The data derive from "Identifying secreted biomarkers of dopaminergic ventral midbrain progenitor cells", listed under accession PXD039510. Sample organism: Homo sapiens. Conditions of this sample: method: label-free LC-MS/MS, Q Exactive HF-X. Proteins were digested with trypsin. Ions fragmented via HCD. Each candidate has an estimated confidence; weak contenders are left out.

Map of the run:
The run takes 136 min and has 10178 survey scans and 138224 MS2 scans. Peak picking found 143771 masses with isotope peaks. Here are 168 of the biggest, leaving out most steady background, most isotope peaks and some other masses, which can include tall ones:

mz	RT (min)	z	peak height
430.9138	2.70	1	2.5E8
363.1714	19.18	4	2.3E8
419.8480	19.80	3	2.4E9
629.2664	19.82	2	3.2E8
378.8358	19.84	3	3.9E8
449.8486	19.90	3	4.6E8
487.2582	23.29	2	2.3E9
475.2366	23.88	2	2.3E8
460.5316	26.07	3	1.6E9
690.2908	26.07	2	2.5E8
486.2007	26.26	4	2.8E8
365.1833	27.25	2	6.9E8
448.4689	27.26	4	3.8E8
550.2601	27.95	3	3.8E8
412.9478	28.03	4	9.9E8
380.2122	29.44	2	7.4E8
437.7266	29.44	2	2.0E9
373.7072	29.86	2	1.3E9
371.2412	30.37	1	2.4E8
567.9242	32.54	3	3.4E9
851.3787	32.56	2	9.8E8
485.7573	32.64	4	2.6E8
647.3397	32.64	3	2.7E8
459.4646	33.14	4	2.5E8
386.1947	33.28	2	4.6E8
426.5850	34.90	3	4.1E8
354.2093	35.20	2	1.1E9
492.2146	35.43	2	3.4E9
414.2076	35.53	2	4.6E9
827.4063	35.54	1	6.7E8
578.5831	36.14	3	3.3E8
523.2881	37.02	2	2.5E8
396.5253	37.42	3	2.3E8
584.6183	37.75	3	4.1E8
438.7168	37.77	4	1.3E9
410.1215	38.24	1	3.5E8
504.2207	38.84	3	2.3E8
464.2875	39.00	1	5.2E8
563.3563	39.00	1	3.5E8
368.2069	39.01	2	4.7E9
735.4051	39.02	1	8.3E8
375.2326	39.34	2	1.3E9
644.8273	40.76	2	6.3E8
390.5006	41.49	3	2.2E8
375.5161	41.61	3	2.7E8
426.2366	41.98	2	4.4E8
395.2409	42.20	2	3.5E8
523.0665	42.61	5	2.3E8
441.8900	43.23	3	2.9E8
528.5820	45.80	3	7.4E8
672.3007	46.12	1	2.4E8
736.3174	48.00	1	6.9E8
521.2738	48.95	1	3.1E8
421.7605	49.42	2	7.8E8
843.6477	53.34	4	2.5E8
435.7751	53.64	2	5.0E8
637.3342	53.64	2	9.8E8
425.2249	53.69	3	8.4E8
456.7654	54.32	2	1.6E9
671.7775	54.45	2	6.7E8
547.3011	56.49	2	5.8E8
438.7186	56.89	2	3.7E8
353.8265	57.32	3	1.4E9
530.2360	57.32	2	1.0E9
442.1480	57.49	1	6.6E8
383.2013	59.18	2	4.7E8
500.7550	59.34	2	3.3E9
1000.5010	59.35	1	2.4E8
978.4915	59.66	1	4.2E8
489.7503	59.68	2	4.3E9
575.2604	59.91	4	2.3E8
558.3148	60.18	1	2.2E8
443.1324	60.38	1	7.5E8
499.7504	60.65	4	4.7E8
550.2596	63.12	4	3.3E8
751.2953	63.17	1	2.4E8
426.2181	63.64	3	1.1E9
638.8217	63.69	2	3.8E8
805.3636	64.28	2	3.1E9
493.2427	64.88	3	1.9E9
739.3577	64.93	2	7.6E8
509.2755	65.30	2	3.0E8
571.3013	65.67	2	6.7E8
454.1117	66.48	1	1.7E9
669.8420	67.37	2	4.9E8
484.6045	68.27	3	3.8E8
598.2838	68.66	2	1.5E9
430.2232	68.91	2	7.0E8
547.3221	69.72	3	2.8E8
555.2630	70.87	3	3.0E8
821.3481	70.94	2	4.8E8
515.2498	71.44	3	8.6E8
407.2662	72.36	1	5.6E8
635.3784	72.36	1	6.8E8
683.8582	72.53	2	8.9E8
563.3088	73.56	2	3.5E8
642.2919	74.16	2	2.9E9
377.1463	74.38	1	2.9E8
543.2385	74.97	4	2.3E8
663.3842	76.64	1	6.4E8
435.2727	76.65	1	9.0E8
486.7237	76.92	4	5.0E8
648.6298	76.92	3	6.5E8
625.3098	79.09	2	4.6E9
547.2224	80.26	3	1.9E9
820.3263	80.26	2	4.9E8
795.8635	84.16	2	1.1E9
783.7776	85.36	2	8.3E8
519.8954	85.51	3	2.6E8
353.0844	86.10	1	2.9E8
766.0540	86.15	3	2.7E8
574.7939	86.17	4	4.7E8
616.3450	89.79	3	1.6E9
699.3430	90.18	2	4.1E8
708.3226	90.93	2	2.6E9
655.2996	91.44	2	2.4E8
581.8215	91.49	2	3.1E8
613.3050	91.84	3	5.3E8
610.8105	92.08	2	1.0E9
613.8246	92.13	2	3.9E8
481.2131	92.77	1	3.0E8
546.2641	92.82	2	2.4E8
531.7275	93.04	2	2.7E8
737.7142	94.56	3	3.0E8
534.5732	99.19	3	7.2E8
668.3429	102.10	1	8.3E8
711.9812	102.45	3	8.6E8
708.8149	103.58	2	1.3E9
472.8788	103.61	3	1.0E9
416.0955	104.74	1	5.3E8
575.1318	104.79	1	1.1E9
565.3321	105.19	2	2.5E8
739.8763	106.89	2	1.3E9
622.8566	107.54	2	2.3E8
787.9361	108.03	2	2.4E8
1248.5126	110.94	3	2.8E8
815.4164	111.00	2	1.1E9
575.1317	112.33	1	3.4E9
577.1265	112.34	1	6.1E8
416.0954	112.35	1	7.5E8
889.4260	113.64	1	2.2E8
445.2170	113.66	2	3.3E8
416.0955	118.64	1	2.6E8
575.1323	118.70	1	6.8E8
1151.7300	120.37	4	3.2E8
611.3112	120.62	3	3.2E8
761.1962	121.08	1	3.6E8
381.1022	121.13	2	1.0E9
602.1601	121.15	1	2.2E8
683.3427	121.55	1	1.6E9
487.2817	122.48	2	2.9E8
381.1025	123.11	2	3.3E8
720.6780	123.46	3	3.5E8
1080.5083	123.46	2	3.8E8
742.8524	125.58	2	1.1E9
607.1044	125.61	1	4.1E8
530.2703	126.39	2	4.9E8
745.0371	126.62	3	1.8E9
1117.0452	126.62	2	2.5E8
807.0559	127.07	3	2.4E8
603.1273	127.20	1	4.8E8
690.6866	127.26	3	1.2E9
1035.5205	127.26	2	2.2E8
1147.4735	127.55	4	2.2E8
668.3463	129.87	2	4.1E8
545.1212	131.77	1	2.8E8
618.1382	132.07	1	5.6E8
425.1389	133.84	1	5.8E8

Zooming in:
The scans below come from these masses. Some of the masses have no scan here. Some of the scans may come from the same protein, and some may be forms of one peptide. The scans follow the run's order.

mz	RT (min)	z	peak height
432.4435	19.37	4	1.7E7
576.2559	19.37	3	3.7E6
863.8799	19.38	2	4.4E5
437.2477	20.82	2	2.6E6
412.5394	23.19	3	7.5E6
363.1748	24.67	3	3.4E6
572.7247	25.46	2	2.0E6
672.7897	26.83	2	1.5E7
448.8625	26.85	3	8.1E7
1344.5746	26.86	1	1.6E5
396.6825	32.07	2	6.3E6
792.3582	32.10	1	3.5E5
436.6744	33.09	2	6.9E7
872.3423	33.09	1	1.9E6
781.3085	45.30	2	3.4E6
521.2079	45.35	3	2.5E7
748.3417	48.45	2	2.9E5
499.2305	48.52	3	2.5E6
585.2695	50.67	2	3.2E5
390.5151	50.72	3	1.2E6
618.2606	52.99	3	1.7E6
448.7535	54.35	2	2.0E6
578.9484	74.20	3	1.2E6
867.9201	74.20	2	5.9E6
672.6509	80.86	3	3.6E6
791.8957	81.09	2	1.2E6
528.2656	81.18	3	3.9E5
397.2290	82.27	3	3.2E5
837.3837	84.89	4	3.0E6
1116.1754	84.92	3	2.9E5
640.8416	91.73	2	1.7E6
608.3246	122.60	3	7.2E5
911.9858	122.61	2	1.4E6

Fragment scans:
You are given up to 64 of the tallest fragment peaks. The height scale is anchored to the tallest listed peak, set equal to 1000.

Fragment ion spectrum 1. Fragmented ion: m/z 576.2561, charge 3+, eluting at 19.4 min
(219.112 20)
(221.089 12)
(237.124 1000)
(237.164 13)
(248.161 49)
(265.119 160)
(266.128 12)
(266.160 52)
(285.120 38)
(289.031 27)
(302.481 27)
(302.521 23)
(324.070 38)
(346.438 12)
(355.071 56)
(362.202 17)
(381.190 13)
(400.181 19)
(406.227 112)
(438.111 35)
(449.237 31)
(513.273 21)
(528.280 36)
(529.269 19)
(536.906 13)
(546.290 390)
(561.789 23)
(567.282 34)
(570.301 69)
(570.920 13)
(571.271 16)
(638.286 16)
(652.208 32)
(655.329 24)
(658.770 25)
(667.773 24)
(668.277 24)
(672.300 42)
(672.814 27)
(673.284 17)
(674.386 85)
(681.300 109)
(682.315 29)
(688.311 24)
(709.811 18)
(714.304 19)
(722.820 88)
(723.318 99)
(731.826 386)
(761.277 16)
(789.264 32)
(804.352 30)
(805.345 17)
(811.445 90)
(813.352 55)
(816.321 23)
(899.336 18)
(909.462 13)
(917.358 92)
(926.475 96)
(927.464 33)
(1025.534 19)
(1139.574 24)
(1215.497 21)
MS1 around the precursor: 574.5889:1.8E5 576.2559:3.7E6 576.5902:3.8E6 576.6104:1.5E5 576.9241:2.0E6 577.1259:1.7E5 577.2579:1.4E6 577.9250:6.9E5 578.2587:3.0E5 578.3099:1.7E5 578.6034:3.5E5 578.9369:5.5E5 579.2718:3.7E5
Interpretation: TYTC[+119.0041]NVDHKPSNTK
Confidence: very likely
Protein: Immunoglobulin heavy constant gamma 2 (IGHG2, P01859) (or a close relative)
Marked peaks: 248.16 (y2), 362.20 (y3), 449.24 (y4), 546.29 (y5), 674.39 (y6), 811.45 (y7), 406.23 (y7^2+), 926.48 (y8), 1025.53 (y9), 513.27 (y9^2+), 1139.57 (y10), 570.30 (y10^2+), 681.30 (y11^2+), 731.83 (y12^2+), 813.35 (y13^2+), 265.12 (b2), 528.28 (y5-H2O), 529.27 (y5-NH3), 561.79 (y10-NH3^2+), 672.30 (y11-H2O^2+), 722.82 (y12-H2O^2+), 723.32 (y12-NH3^2+), 804.35 (y13-H2O^2+), 237.12 (a2), 266.16 (internal HK), 324.07 (internal TC[+119.0041]), 381.19 (internal DHK), 400.18 (internal PSNT), 438.11 (internal TC[+119.0041]N)

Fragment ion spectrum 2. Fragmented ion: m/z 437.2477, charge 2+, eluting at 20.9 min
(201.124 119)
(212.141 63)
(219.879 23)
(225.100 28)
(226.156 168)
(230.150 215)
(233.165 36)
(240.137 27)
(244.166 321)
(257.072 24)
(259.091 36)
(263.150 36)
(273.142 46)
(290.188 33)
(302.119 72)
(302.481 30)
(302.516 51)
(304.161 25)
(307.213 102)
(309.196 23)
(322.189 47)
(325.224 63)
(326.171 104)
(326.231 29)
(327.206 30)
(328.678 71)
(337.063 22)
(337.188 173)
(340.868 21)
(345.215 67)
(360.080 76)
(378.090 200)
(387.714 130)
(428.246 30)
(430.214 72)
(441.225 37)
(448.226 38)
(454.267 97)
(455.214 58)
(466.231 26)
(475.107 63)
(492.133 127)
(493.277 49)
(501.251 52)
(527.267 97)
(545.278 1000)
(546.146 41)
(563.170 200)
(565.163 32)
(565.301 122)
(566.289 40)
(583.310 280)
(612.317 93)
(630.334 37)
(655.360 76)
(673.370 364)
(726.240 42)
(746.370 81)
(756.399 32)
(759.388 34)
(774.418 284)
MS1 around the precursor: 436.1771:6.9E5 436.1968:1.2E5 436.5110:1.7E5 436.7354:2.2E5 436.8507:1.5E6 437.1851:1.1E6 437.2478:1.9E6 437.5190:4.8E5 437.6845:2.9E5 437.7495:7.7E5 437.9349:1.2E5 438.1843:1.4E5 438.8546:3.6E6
Interpretation: VTKPCTPK
Confidence: near certain
Protein: Midkine (MDK, P21741)
Marked peaks: 244.17 (y2), 345.22 (y3), 448.23 (y4), 545.28 (y5), 273.14 (y5^2+), 673.37 (y6), 337.19 (y6^2+), 774.42 (y7), 387.71 (y7^2+), 201.12 (b2), 630.33 (b6), 226.16 (y2-H2O), 327.21 (y3-H2O), 430.21 (y4-H2O), 527.27 (y5-H2O), 655.36 (y6-H2O), 328.68 (y6-NH3^2+), 756.40 (y7-H2O), 612.32 (b6-H2O), 428.25 (prec-H2O^2+), 212.14 (internal TK-H2O), 230.15 (internal TK), 302.12 (internal PCT)

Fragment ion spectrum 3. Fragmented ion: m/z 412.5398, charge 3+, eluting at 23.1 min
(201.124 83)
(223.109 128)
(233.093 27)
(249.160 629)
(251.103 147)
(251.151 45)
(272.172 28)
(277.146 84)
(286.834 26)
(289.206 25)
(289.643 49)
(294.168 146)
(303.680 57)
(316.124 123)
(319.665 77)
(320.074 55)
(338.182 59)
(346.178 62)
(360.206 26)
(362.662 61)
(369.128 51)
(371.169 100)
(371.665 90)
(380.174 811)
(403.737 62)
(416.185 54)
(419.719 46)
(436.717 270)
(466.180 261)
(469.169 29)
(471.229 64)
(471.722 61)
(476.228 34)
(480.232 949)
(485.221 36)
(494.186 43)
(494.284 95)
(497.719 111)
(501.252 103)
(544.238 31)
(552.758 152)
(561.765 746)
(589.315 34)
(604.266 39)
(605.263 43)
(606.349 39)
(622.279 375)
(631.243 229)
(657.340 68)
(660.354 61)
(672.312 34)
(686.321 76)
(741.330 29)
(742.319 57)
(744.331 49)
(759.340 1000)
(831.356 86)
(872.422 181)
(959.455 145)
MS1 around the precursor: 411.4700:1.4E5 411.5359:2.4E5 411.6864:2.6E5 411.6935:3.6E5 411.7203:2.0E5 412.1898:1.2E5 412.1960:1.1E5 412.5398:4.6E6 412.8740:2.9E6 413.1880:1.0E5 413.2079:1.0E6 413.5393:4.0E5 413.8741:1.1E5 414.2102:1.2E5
Interpretation: LYSIHRPC[+119.0041]K
Confidence: very likely
Protein: Microfibrillar-associated protein 2 (MFAP2, P55001)
Marked peaks: 369.13 (y2), 466.18 (y3), 622.28 (y4), 759.34 (y5), 380.17 (y5^2+), 872.42 (y6), 436.72 (y6^2+), 959.46 (y7), 480.23 (y7^2+), 561.77 (y8^2+), 604.27 (y4-H2O), 742.32 (y5-NH3), 371.67 (y5-NH3^2+), 471.23 (y7-H2O^2+), 471.72 (y7-NH3^2+), 552.76 (y8-H2O^2+), 346.18 (b3-H2O), 249.16 (a2), 201.12 (internal SI), 223.11 (internal YS-CO), 233.09 (internal YS-H2O), 251.10 (internal YS), 251.15 (internal IH), 294.17 (internal HR), 320.07 (internal PC[+119.0041]), 338.18 (internal SIH), 494.28 (internal SIHR)

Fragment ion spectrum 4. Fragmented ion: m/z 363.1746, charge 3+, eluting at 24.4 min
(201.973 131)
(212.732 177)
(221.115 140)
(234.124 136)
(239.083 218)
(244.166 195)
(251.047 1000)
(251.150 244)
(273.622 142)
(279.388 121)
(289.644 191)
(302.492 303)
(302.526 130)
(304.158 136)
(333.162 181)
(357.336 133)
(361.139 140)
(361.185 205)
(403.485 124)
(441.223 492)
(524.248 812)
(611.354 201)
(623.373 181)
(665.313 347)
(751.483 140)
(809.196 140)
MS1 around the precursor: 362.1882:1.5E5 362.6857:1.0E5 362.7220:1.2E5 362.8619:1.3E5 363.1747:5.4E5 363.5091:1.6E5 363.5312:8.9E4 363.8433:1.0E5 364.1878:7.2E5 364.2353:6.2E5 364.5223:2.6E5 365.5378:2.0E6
Interpretation: unidentified

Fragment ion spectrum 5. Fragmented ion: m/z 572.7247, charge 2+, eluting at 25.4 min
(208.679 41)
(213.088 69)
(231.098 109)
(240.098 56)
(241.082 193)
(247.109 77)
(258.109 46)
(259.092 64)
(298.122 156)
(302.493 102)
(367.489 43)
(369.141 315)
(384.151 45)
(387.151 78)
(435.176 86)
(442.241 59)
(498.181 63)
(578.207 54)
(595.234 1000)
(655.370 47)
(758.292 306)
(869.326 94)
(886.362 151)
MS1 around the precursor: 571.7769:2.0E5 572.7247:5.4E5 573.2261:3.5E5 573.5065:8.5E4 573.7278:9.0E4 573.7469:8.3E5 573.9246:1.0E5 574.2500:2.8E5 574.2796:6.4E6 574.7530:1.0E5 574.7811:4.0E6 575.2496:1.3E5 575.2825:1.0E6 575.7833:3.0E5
Interpretation: EEQYPC[+119.0041]TR
Confidence: very likely
Protein: Microfibrillar-associated protein 2 (MFAP2, P55001)
Marked peaks: 498.18 (y3), 595.23 (y4), 298.12 (y4^2+), 758.29 (y5), 886.36 (y6), 259.09 (b2), 387.15 (b3), 578.21 (y4-NH3), 869.33 (y6-NH3), 435.18 (y6-NH3^2+), 241.08 (b2-H2O), 369.14 (b3-H2O), 231.10 (a2), 240.10 (internal EQ-H2O), 258.11 (internal EQ)

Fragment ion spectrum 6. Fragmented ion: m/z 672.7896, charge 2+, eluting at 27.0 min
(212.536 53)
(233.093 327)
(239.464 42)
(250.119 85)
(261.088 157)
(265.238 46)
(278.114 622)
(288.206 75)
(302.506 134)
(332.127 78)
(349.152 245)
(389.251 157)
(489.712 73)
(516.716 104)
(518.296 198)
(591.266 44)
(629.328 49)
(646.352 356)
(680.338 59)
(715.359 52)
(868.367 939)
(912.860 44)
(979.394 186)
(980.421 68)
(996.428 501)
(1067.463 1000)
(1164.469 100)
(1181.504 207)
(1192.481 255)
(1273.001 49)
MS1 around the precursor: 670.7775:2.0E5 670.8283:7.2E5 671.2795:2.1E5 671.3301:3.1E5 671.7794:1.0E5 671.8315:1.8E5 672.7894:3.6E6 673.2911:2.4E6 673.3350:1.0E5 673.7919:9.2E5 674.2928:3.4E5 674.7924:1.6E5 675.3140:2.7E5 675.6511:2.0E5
Interpretation: YNAQC[+119.0041]QETIR
Confidence: very likely
Protein: Midkine (MDK, P21741)
Marked peaks: 288.21 (y2), 389.25 (y3), 518.30 (y4), 646.35 (y5), 868.37 (y6), 996.43 (y7), 1067.46 (y8), 1181.50 (y9), 278.11 (b2), 349.15 (b3), 629.33 (y5-NH3), 979.39 (y7-NH3), 489.71 (y7-H2O^2+), 1164.47 (y9-NH3), 261.09 (b2-NH3), 332.13 (b3-NH3), 250.12 (a2)

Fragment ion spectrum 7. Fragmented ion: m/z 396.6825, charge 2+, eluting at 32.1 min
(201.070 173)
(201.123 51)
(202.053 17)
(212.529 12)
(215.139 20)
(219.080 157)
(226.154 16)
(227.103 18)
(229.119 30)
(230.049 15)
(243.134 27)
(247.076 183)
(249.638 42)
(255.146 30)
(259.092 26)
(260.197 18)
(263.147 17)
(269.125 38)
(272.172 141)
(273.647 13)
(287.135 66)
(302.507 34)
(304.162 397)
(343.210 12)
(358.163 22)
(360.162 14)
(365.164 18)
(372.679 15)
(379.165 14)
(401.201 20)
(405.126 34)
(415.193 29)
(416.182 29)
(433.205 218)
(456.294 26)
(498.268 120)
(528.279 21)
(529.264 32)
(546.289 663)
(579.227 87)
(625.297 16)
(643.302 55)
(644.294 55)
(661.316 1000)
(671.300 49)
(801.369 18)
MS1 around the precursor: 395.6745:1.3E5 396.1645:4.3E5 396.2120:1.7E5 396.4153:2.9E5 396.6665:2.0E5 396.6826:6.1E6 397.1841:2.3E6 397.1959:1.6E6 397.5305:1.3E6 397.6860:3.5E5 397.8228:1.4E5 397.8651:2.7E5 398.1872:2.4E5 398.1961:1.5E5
Interpretation: MDLNGDK
Confidence: very likely
Protein: Reticulocalbin-2 (RCN2, Q14257)
Marked peaks: 433.21 (y4), 546.29 (y5), 273.65 (y5^2+), 661.32 (y6), 247.08 (b2), 360.16 (b3), 415.19 (y4-H2O), 416.18 (y4-NH3), 528.28 (y5-H2O), 529.26 (y5-NH3), 643.30 (y6-H2O), 644.29 (y6-NH3), 219.08 (a2), 201.12 (internal DL-CO), 229.12 (internal DL)

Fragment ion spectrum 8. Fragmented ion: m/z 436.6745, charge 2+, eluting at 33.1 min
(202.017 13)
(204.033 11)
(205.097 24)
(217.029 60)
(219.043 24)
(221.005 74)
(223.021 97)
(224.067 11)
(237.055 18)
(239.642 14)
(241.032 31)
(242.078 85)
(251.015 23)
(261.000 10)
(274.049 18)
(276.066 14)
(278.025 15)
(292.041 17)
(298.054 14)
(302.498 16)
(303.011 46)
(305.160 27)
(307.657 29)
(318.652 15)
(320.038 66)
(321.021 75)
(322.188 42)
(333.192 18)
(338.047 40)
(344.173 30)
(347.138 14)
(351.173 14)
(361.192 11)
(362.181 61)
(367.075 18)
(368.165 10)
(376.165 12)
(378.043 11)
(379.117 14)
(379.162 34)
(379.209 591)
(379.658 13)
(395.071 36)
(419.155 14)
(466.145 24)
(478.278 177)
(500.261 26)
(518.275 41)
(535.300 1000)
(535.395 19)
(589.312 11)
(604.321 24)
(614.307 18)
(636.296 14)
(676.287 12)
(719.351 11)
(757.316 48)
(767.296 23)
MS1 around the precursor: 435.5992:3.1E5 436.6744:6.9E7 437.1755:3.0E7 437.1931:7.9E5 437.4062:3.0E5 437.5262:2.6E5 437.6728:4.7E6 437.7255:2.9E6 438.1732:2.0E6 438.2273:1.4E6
Interpretation: DC[+119.0041]GVGFR
Confidence: very likely
Protein: Midkine (MDK, P21741)
Marked peaks: 322.19 (y2), 379.21 (y3), 478.28 (y4), 239.64 (y4^2+), 535.30 (y5), 757.32 (y6), 379.16 (y6^2+), 338.05 (b2), 395.07 (b3), 305.16 (y2-NH3), 362.18 (y3-NH3), 518.28 (y5-NH3), 320.04 (b2-H2O), 367.08 (a3), 205.10 (internal GF)

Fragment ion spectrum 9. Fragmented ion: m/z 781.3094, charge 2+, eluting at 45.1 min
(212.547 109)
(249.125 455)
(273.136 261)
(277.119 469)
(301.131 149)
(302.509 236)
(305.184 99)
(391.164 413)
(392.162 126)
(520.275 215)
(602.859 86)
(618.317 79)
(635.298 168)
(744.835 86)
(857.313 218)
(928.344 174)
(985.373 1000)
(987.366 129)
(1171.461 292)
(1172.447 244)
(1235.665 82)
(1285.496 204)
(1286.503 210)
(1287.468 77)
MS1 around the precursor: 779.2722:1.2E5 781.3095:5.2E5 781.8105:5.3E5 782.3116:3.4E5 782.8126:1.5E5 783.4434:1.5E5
Interpretation: FENWGAC[+119.0041]DGGTGTK
Confidence: very likely
Protein: Midkine (MDK, P21741)
Marked peaks: 305.18 (y3), 520.28 (y6), 635.30 (y7), 857.31 (y8), 928.34 (y9), 985.37 (y10), 1171.46 (y11), 1285.50 (y12), 277.12 (b2), 391.16 (b3), 249.13 (a2), 273.14 (internal NW-CO), 301.13 (internal NW), 1286.50 (y12 iso1)

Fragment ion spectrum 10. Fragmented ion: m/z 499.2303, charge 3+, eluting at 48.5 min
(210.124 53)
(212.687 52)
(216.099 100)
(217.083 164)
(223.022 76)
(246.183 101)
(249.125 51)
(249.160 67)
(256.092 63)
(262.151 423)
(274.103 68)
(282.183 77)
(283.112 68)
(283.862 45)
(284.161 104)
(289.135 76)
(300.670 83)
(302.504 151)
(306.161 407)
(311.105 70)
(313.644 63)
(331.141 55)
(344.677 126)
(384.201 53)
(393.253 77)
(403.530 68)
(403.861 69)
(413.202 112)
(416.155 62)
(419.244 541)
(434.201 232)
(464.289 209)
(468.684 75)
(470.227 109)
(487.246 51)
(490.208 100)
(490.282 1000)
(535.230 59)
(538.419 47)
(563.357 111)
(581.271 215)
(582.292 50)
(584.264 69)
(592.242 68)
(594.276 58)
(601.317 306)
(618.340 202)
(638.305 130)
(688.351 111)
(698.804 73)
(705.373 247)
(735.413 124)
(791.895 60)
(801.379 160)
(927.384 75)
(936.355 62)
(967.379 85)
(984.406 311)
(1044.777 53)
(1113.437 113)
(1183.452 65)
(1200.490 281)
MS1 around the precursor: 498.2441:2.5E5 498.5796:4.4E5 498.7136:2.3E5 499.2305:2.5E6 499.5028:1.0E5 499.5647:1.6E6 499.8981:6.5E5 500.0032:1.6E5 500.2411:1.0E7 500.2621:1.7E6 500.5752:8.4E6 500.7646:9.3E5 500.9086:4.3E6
Interpretation: VPVSEGC[+119.0041]SQALMR
Confidence: very likely
Protein: Glypican-2 (GPC2, Q8N158)
Marked peaks: 306.16 (y2), 419.24 (y3), 210.12 (y3^2+), 490.28 (y4), 618.34 (y5), 705.37 (y6), 927.38 (y7), 984.41 (y8), 1113.44 (y9), 1200.49 (y10), 698.80 (y12^2+), 289.14 (y2-NH3), 601.32 (y5-NH3), 688.35 (y6-NH3), 344.68 (y6-NH3^2+), 967.38 (y8-NH3), 1183.45 (y10-NH3), 592.24 (y10-NH3^2+), 216.10 (internal SQ), 217.08 (internal SE), 256.09 (internal SEG-H2O), 274.10 (internal SEG), 284.16 (internal PVS), 413.20 (internal PVSE), 470.23 (internal PVSEG)

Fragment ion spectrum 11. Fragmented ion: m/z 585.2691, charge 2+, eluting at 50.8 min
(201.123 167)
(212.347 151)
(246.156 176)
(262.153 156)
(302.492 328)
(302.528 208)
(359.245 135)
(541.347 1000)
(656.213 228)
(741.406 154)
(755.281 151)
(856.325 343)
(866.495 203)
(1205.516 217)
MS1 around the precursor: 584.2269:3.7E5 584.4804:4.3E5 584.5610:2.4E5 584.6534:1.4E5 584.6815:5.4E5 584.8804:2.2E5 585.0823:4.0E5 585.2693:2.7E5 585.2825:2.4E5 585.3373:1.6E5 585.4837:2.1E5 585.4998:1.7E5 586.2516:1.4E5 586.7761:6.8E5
Interpretation: LSLTVC[+119.0041]GDSR
Confidence: very likely
Protein: Glypican-2 (GPC2, Q8N158)
Marked peaks: 262.15 (y2), 656.21 (y5), 755.28 (y6), 856.33 (y7), 201.12 (b2)

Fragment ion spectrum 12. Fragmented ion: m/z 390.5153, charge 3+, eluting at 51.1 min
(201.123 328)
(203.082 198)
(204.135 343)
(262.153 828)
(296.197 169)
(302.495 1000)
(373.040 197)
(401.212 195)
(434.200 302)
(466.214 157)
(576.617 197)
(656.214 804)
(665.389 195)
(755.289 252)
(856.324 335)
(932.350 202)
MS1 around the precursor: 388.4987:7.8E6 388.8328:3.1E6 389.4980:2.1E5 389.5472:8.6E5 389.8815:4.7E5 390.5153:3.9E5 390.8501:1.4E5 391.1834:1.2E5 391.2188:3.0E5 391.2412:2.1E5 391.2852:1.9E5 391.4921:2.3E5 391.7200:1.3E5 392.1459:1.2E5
Same neutral mass as scan 11, at another charge and at about the same time. The peaks in common include that scan's b2, y2, y5, y6 and y7.
Interpretation: LSLTVC[+119.0041]GDSR
Confidence: very likely
Protein: Glypican-2 (GPC2, Q8N158)
Marked peaks: 262.15 (y2), 434.20 (y4), 656.21 (y5), 755.29 (y6), 856.32 (y7), 201.12 (b2), 296.20 (b3-H2O)

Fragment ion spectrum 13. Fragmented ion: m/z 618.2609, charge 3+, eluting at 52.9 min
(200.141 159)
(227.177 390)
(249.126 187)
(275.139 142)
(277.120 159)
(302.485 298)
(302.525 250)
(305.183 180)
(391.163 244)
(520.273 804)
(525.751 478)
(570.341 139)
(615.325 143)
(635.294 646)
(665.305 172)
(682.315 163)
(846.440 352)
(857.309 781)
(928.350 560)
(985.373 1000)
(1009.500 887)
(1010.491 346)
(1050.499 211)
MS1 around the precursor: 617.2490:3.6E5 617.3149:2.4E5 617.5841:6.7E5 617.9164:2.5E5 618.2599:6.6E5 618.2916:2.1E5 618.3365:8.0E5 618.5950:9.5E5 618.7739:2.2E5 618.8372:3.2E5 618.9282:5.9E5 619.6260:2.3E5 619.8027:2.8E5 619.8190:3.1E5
Interpretation: YKFENWGAC[+119.0041]DGGTGTK
Confidence: toss-up
Protein: Midkine (MDK, P21741), if the peptide is right
Marked peaks: 305.18 (y3), 520.27 (y6), 635.29 (y7), 857.31 (y8), 928.35 (y9), 985.37 (y10), 682.32 (b5), 275.14 (b2-NH3), 665.31 (b5-NH3), 277.12 (internal FE), 391.16 (internal FEN)

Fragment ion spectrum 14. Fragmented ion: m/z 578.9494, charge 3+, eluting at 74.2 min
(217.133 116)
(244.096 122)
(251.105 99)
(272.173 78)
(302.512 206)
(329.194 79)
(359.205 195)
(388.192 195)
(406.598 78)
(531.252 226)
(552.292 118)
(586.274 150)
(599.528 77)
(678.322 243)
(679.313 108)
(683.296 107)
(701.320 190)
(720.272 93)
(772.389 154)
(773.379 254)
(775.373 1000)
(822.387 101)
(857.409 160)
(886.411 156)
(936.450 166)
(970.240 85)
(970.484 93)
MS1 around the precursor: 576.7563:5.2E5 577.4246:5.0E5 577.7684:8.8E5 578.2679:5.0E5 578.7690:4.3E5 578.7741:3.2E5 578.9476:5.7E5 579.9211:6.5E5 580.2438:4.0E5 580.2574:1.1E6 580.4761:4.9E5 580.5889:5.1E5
Interpretation: LASSTDGSLQPFGDSPR
Confidence: very likely
Protein: Glypican-2 (GPC2, Q8N158)
Marked peaks: 272.17 (y2), 359.21 (y3), 531.25 (y5), 678.32 (y6), 775.37 (y7), 388.19 (y7^2+), 886.41 (y8-NH3), 701.32 (b8-H2O)

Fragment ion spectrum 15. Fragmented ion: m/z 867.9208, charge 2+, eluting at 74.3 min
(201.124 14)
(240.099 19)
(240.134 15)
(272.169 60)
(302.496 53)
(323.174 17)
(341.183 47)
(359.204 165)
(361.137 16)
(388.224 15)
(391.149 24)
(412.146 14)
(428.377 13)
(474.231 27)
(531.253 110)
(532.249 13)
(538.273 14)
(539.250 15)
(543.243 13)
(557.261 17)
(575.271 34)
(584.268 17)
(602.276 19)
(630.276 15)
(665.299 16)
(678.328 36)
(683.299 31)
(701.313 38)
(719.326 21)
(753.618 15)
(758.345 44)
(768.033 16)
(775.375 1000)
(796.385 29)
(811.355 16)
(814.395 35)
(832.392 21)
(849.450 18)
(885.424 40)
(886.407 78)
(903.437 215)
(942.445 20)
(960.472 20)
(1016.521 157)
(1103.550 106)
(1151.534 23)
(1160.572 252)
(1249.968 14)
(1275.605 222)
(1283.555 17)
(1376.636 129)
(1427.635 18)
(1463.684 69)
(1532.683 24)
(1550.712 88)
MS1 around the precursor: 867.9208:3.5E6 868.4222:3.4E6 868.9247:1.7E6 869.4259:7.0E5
Same neutral mass as scan 14, in a different charge state and at about the same time. The peaks in common include that scan's y2, y3, y5, y6 and y7.
Interpretation: LASSTDGSLQPFGDSPR
Confidence: near certain
Protein: Glypican-2 (GPC2, Q8N158)
Marked peaks: 272.17 (y2), 359.20 (y3), 474.23 (y4), 531.25 (y5), 678.33 (y6), 775.38 (y7), 903.44 (y8), 1016.52 (y9), 1103.55 (y10), 1160.57 (y11), 1275.61 (y12), 1550.71 (y15), 575.27 (b6), 719.33 (b8), 832.39 (b9), 960.47 (b10), 1376.64 (b14), 1463.68 (b15), 758.35 (y7-NH3), 885.42 (y8-H2O), 886.41 (y8-NH3), 1532.68 (y15-H2O), 341.18 (b4-H2O), 557.26 (b6-H2O), 701.31 (b8-H2O), 814.40 (b9-H2O), 942.45 (b10-H2O), 201.12 (internal SL), 361.14 (internal STDG), 391.15 (internal SSTD)

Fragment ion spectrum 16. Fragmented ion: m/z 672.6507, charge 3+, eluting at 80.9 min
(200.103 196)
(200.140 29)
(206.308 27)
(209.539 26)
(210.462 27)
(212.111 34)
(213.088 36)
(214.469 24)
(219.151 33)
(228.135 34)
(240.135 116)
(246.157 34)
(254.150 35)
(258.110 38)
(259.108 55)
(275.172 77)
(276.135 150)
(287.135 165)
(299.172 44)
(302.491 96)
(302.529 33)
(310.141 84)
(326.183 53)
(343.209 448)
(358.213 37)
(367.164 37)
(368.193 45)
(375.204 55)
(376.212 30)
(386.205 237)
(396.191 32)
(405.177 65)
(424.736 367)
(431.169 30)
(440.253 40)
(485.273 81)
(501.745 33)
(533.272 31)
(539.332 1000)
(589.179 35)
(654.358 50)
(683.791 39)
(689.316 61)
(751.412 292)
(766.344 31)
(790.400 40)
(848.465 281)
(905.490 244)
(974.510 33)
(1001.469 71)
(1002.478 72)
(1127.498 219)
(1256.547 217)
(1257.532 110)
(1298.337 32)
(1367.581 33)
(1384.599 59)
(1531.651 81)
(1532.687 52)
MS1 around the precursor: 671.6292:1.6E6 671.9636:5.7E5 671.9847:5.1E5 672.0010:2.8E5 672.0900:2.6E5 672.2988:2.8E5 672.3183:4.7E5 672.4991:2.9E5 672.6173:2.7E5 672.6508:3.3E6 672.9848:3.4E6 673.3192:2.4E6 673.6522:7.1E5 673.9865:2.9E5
Interpretation: VSAQVFQEC[+119.0041]GPPDPVPAR
Confidence: very likely
Protein: Glypican-2 (GPC2, Q8N158)
Marked peaks: 246.16 (y2), 343.21 (y3), 539.33 (y5), 654.36 (y6), 751.41 (y7), 376.21 (y7^2+), 848.47 (y8), 424.74 (y8^2+), 905.49 (y9), 1127.50 (y10), 1256.55 (y11), 1384.60 (y12), 766.34 (y13^2+), 386.21 (b4), 485.27 (b5), 326.18 (y3-NH3), 1367.58 (y12-NH3), 683.79 (y12-H2O^2+), 240.14 (b3-H2O), 368.19 (b4-H2O), 200.10 (internal AQ), 200.14 (internal QV-CO), 213.09 (internal PD), 228.14 (internal QV), 258.11 (internal QE), 276.14 (internal FQ), 287.14 (internal SAQ), 299.17 (internal AQV), 310.14 (internal PPD), 367.16 (internal GPPD), 375.20 (internal QVF), 405.18 (internal FQE)

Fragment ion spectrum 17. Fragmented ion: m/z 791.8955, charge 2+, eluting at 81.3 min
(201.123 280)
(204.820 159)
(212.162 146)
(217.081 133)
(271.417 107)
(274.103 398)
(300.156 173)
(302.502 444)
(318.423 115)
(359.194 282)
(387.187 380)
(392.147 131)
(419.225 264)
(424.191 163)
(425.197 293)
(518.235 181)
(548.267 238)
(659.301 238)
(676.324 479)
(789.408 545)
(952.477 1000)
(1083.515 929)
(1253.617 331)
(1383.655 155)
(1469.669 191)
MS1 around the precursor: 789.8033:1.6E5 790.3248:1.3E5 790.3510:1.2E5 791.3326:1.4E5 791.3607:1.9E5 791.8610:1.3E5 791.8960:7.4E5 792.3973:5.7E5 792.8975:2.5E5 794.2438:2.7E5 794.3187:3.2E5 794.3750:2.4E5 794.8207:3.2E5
Interpretation: ISEGLMYLQENSAK
Confidence: near certain
Protein: Glypican-2 (GPC2, Q8N158)
Marked peaks: 419.23 (y4), 548.27 (y5), 676.32 (y6), 789.41 (y7), 952.48 (y8), 1083.52 (y9), 1253.62 (y11), 201.12 (b2), 387.19 (b4), 659.30 (y6-NH3), 359.19 (a4), 217.08 (internal SE), 274.10 (internal SEG), 300.16 (internal EGL)

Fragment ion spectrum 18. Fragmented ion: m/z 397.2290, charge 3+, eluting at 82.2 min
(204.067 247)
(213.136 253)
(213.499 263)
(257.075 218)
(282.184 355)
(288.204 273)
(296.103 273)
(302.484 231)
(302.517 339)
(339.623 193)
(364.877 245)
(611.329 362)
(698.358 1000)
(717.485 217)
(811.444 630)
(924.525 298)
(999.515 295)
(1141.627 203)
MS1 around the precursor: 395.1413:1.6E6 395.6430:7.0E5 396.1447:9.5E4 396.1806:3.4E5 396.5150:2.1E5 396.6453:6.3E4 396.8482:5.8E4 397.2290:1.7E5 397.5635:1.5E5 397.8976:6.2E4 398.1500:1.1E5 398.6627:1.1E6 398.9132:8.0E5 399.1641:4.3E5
Interpretation: PPALISGEHLR
Confidence: near certain
Protein: Glypican-2 (GPC2, Q8N158)
Marked peaks: 288.20 (y2), 213.14 (y3^2+), 611.33 (y5), 698.36 (y6), 811.44 (y7), 924.53 (y8), 364.88 (y10^3+), 282.18 (internal PAL)

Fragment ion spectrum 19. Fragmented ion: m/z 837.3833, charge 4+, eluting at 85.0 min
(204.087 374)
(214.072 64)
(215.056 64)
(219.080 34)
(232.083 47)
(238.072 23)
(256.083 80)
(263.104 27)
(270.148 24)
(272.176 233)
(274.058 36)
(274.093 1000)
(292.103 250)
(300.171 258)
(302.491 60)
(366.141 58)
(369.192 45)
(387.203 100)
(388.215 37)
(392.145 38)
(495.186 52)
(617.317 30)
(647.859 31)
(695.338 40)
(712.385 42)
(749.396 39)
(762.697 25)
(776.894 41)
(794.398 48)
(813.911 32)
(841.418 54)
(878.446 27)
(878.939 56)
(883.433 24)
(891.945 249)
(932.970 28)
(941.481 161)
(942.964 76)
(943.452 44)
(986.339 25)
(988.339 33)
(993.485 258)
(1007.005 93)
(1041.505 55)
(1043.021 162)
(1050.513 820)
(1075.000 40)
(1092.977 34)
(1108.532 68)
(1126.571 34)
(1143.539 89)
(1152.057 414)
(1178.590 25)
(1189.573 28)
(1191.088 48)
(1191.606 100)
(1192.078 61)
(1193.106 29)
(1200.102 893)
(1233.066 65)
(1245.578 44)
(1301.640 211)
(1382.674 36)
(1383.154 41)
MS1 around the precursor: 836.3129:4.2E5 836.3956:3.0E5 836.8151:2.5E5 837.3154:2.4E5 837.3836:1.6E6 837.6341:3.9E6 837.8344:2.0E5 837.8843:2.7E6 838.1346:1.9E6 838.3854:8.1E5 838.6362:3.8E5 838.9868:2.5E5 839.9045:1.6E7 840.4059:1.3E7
Interpretation: LWSMVTEEERPTTAAGTNLHR plus O-linked sugar of composition HexNAc1Hex1NeuAc2 (+947.323 Da), site not determined
Confidence: very likely
Protein: Glypican-2 (GPC2, Q8N158)
Marked peaks: 647.86 (y12^2+), 712.39 (y13^2+), 776.89 (y14^2+), 841.42 (y15^2+), 891.95 (y16^2+), 941.48 (y17^2+), 1007.01 (y18^2+), 1050.51 (y19^2+), 1143.54 (y20^2+), 762.70 (y20^3+), 300.17 (b2), 387.20 (b3), 617.32 (b5), 883.43 (y16-NH3^2+), 932.97 (y17-NH3^2+), 1041.51 (y19-H2O^2+), 369.19 (b3-H2O), 272.18 (a2), 204.09 (ox HexNAc), 274.09 (ox NeuAc-H2O), 292.10 (ox NeuAc), 366.14 (ox HexHexNAc), 1200.10 (Y0^2+), 1301.64 (Y1^2+), 219.08 (internal SM)

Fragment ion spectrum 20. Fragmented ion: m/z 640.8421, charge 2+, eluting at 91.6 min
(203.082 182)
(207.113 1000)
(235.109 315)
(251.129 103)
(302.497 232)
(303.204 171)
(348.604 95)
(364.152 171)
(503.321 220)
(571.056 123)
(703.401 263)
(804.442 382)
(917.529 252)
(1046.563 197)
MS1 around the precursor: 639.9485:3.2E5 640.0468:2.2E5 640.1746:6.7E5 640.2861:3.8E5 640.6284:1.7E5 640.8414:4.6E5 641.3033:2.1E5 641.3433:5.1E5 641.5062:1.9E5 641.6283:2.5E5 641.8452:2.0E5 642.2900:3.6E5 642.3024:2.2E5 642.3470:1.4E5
Interpretation: SFELTAESIGVK
Confidence: near certain
Protein: Glypican-2 (GPC2, Q8N158)
Marked peaks: 303.20 (y3), 503.32 (y5), 703.40 (y7), 804.44 (y8), 917.53 (y9), 1046.56 (y10), 235.11 (b2), 364.15 (b3), 207.11 (a2)

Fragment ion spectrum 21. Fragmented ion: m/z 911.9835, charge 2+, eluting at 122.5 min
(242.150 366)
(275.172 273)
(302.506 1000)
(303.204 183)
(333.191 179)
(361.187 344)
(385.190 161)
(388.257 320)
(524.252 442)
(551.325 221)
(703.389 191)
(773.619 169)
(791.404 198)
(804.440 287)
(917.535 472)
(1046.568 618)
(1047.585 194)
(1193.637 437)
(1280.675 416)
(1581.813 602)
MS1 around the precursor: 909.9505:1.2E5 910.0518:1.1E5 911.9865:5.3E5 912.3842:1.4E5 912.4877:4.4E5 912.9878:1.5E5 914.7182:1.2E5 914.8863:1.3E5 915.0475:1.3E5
Compared with scan 20, the neutral mass is about 542.28 Da heavier. Recurring here: that scan's y3, y7, y8, y9 and y10.
Interpretation: LQGPFSFELTAESIGVK
Confidence: near certain
Protein: Glypican-2 (GPC2, Q8N158)
Marked peaks: 303.20 (y3), 703.39 (y7), 804.44 (y8), 917.54 (y9), 1046.57 (y10), 1193.64 (y11), 1280.68 (y12), 1581.81 (y15), 791.40 (y15^2+), 242.15 (b2)

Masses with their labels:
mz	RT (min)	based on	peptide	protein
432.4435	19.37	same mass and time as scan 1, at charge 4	TYTC[+119.0041]NVDHKPSNTK	IGHG2 (or a close relative)
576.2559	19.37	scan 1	TYTC[+119.0041]NVDHKPSNTK	IGHG2 (or a close relative)
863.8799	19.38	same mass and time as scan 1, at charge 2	TYTC[+119.0041]NVDHKPSNTK	IGHG2 (or a close relative)
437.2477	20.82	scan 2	VTKPCTPK	MDK
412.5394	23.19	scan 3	LYSIHRPC[+119.0041]K	MFAP2
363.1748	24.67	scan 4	no label	-
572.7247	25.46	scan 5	EEQYPC[+119.0041]TR	MFAP2
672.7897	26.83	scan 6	YNAQC[+119.0041]QETIR	MDK
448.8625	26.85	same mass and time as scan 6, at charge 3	YNAQC[+119.0041]QETIR	MDK
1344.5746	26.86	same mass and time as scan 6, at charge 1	YNAQC[+119.0041]QETIR	MDK
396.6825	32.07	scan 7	MDLNGDK	RCN2
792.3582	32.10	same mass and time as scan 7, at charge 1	MDLNGDK	RCN2
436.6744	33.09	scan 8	DC[+119.0041]GVGFR	MDK
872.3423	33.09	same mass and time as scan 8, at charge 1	DC[+119.0041]GVGFR	MDK
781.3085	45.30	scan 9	FENWGAC[+119.0041]DGGTGTK	MDK
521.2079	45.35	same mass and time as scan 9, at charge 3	FENWGAC[+119.0041]DGGTGTK	MDK
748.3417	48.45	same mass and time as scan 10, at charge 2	VPVSEGC[+119.0041]SQALMR	GPC2
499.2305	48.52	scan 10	VPVSEGC[+119.0041]SQALMR	GPC2
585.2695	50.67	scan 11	LSLTVC[+119.0041]GDSR	GPC2
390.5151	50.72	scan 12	LSLTVC[+119.0041]GDSR	GPC2
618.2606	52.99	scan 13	YKFENWGAC[+119.0041]DGGTGTK (only a guess)	MDK, if the peptide is right
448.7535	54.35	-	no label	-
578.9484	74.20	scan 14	LASSTDGSLQPFGDSPR	GPC2
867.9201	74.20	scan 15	LASSTDGSLQPFGDSPR	GPC2
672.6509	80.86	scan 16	VSAQVFQEC[+119.0041]GPPDPVPAR	GPC2
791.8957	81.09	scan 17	ISEGLMYLQENSAK	GPC2
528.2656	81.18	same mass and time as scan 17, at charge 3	ISEGLMYLQENSAK	GPC2
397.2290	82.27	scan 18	PPALISGEHLR	GPC2
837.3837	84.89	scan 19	LWSMVTEEERPTTAAGTNLHR and O-linked sugar of composition HexNAc1Hex1NeuAc2 (+947.323 Da), position not fixed by the fragments	GPC2
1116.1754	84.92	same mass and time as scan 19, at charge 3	LWSMVTEEERPTTAAGTNLHR with O-linked sugar of composition HexNAc1Hex1NeuAc2 (+947.323 Da); the site is not settled	GPC2
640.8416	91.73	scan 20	SFELTAESIGVK	GPC2
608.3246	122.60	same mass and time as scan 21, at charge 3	LQGPFSFELTAESIGVK	GPC2
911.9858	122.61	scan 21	LQGPFSFELTAESIGVK	GPC2

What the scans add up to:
- Scans 2, 6, 8 and 9: 4 peptides of Midkine (MDK, P21741). These scans cover residues 51-57, 88-101 and 112-129 of its 143 residues. Scan 13 may belong here too.
- Scans 3 and 5: 2 peptides of Microfibrillar-associated protein 2 (MFAP2, P55001). These scans cover residues 99-115 of its 183 residues.
- Scans 10, 11, 12, 14, 15, 16, 17, 18, 19, 20 and 21: 9 peptides of Glypican-2 (GPC2, Q8N158). These scans cover residues 50-60, 195-211, 244-256, 307-355, 369-389 and 408-417 of its 579 residues.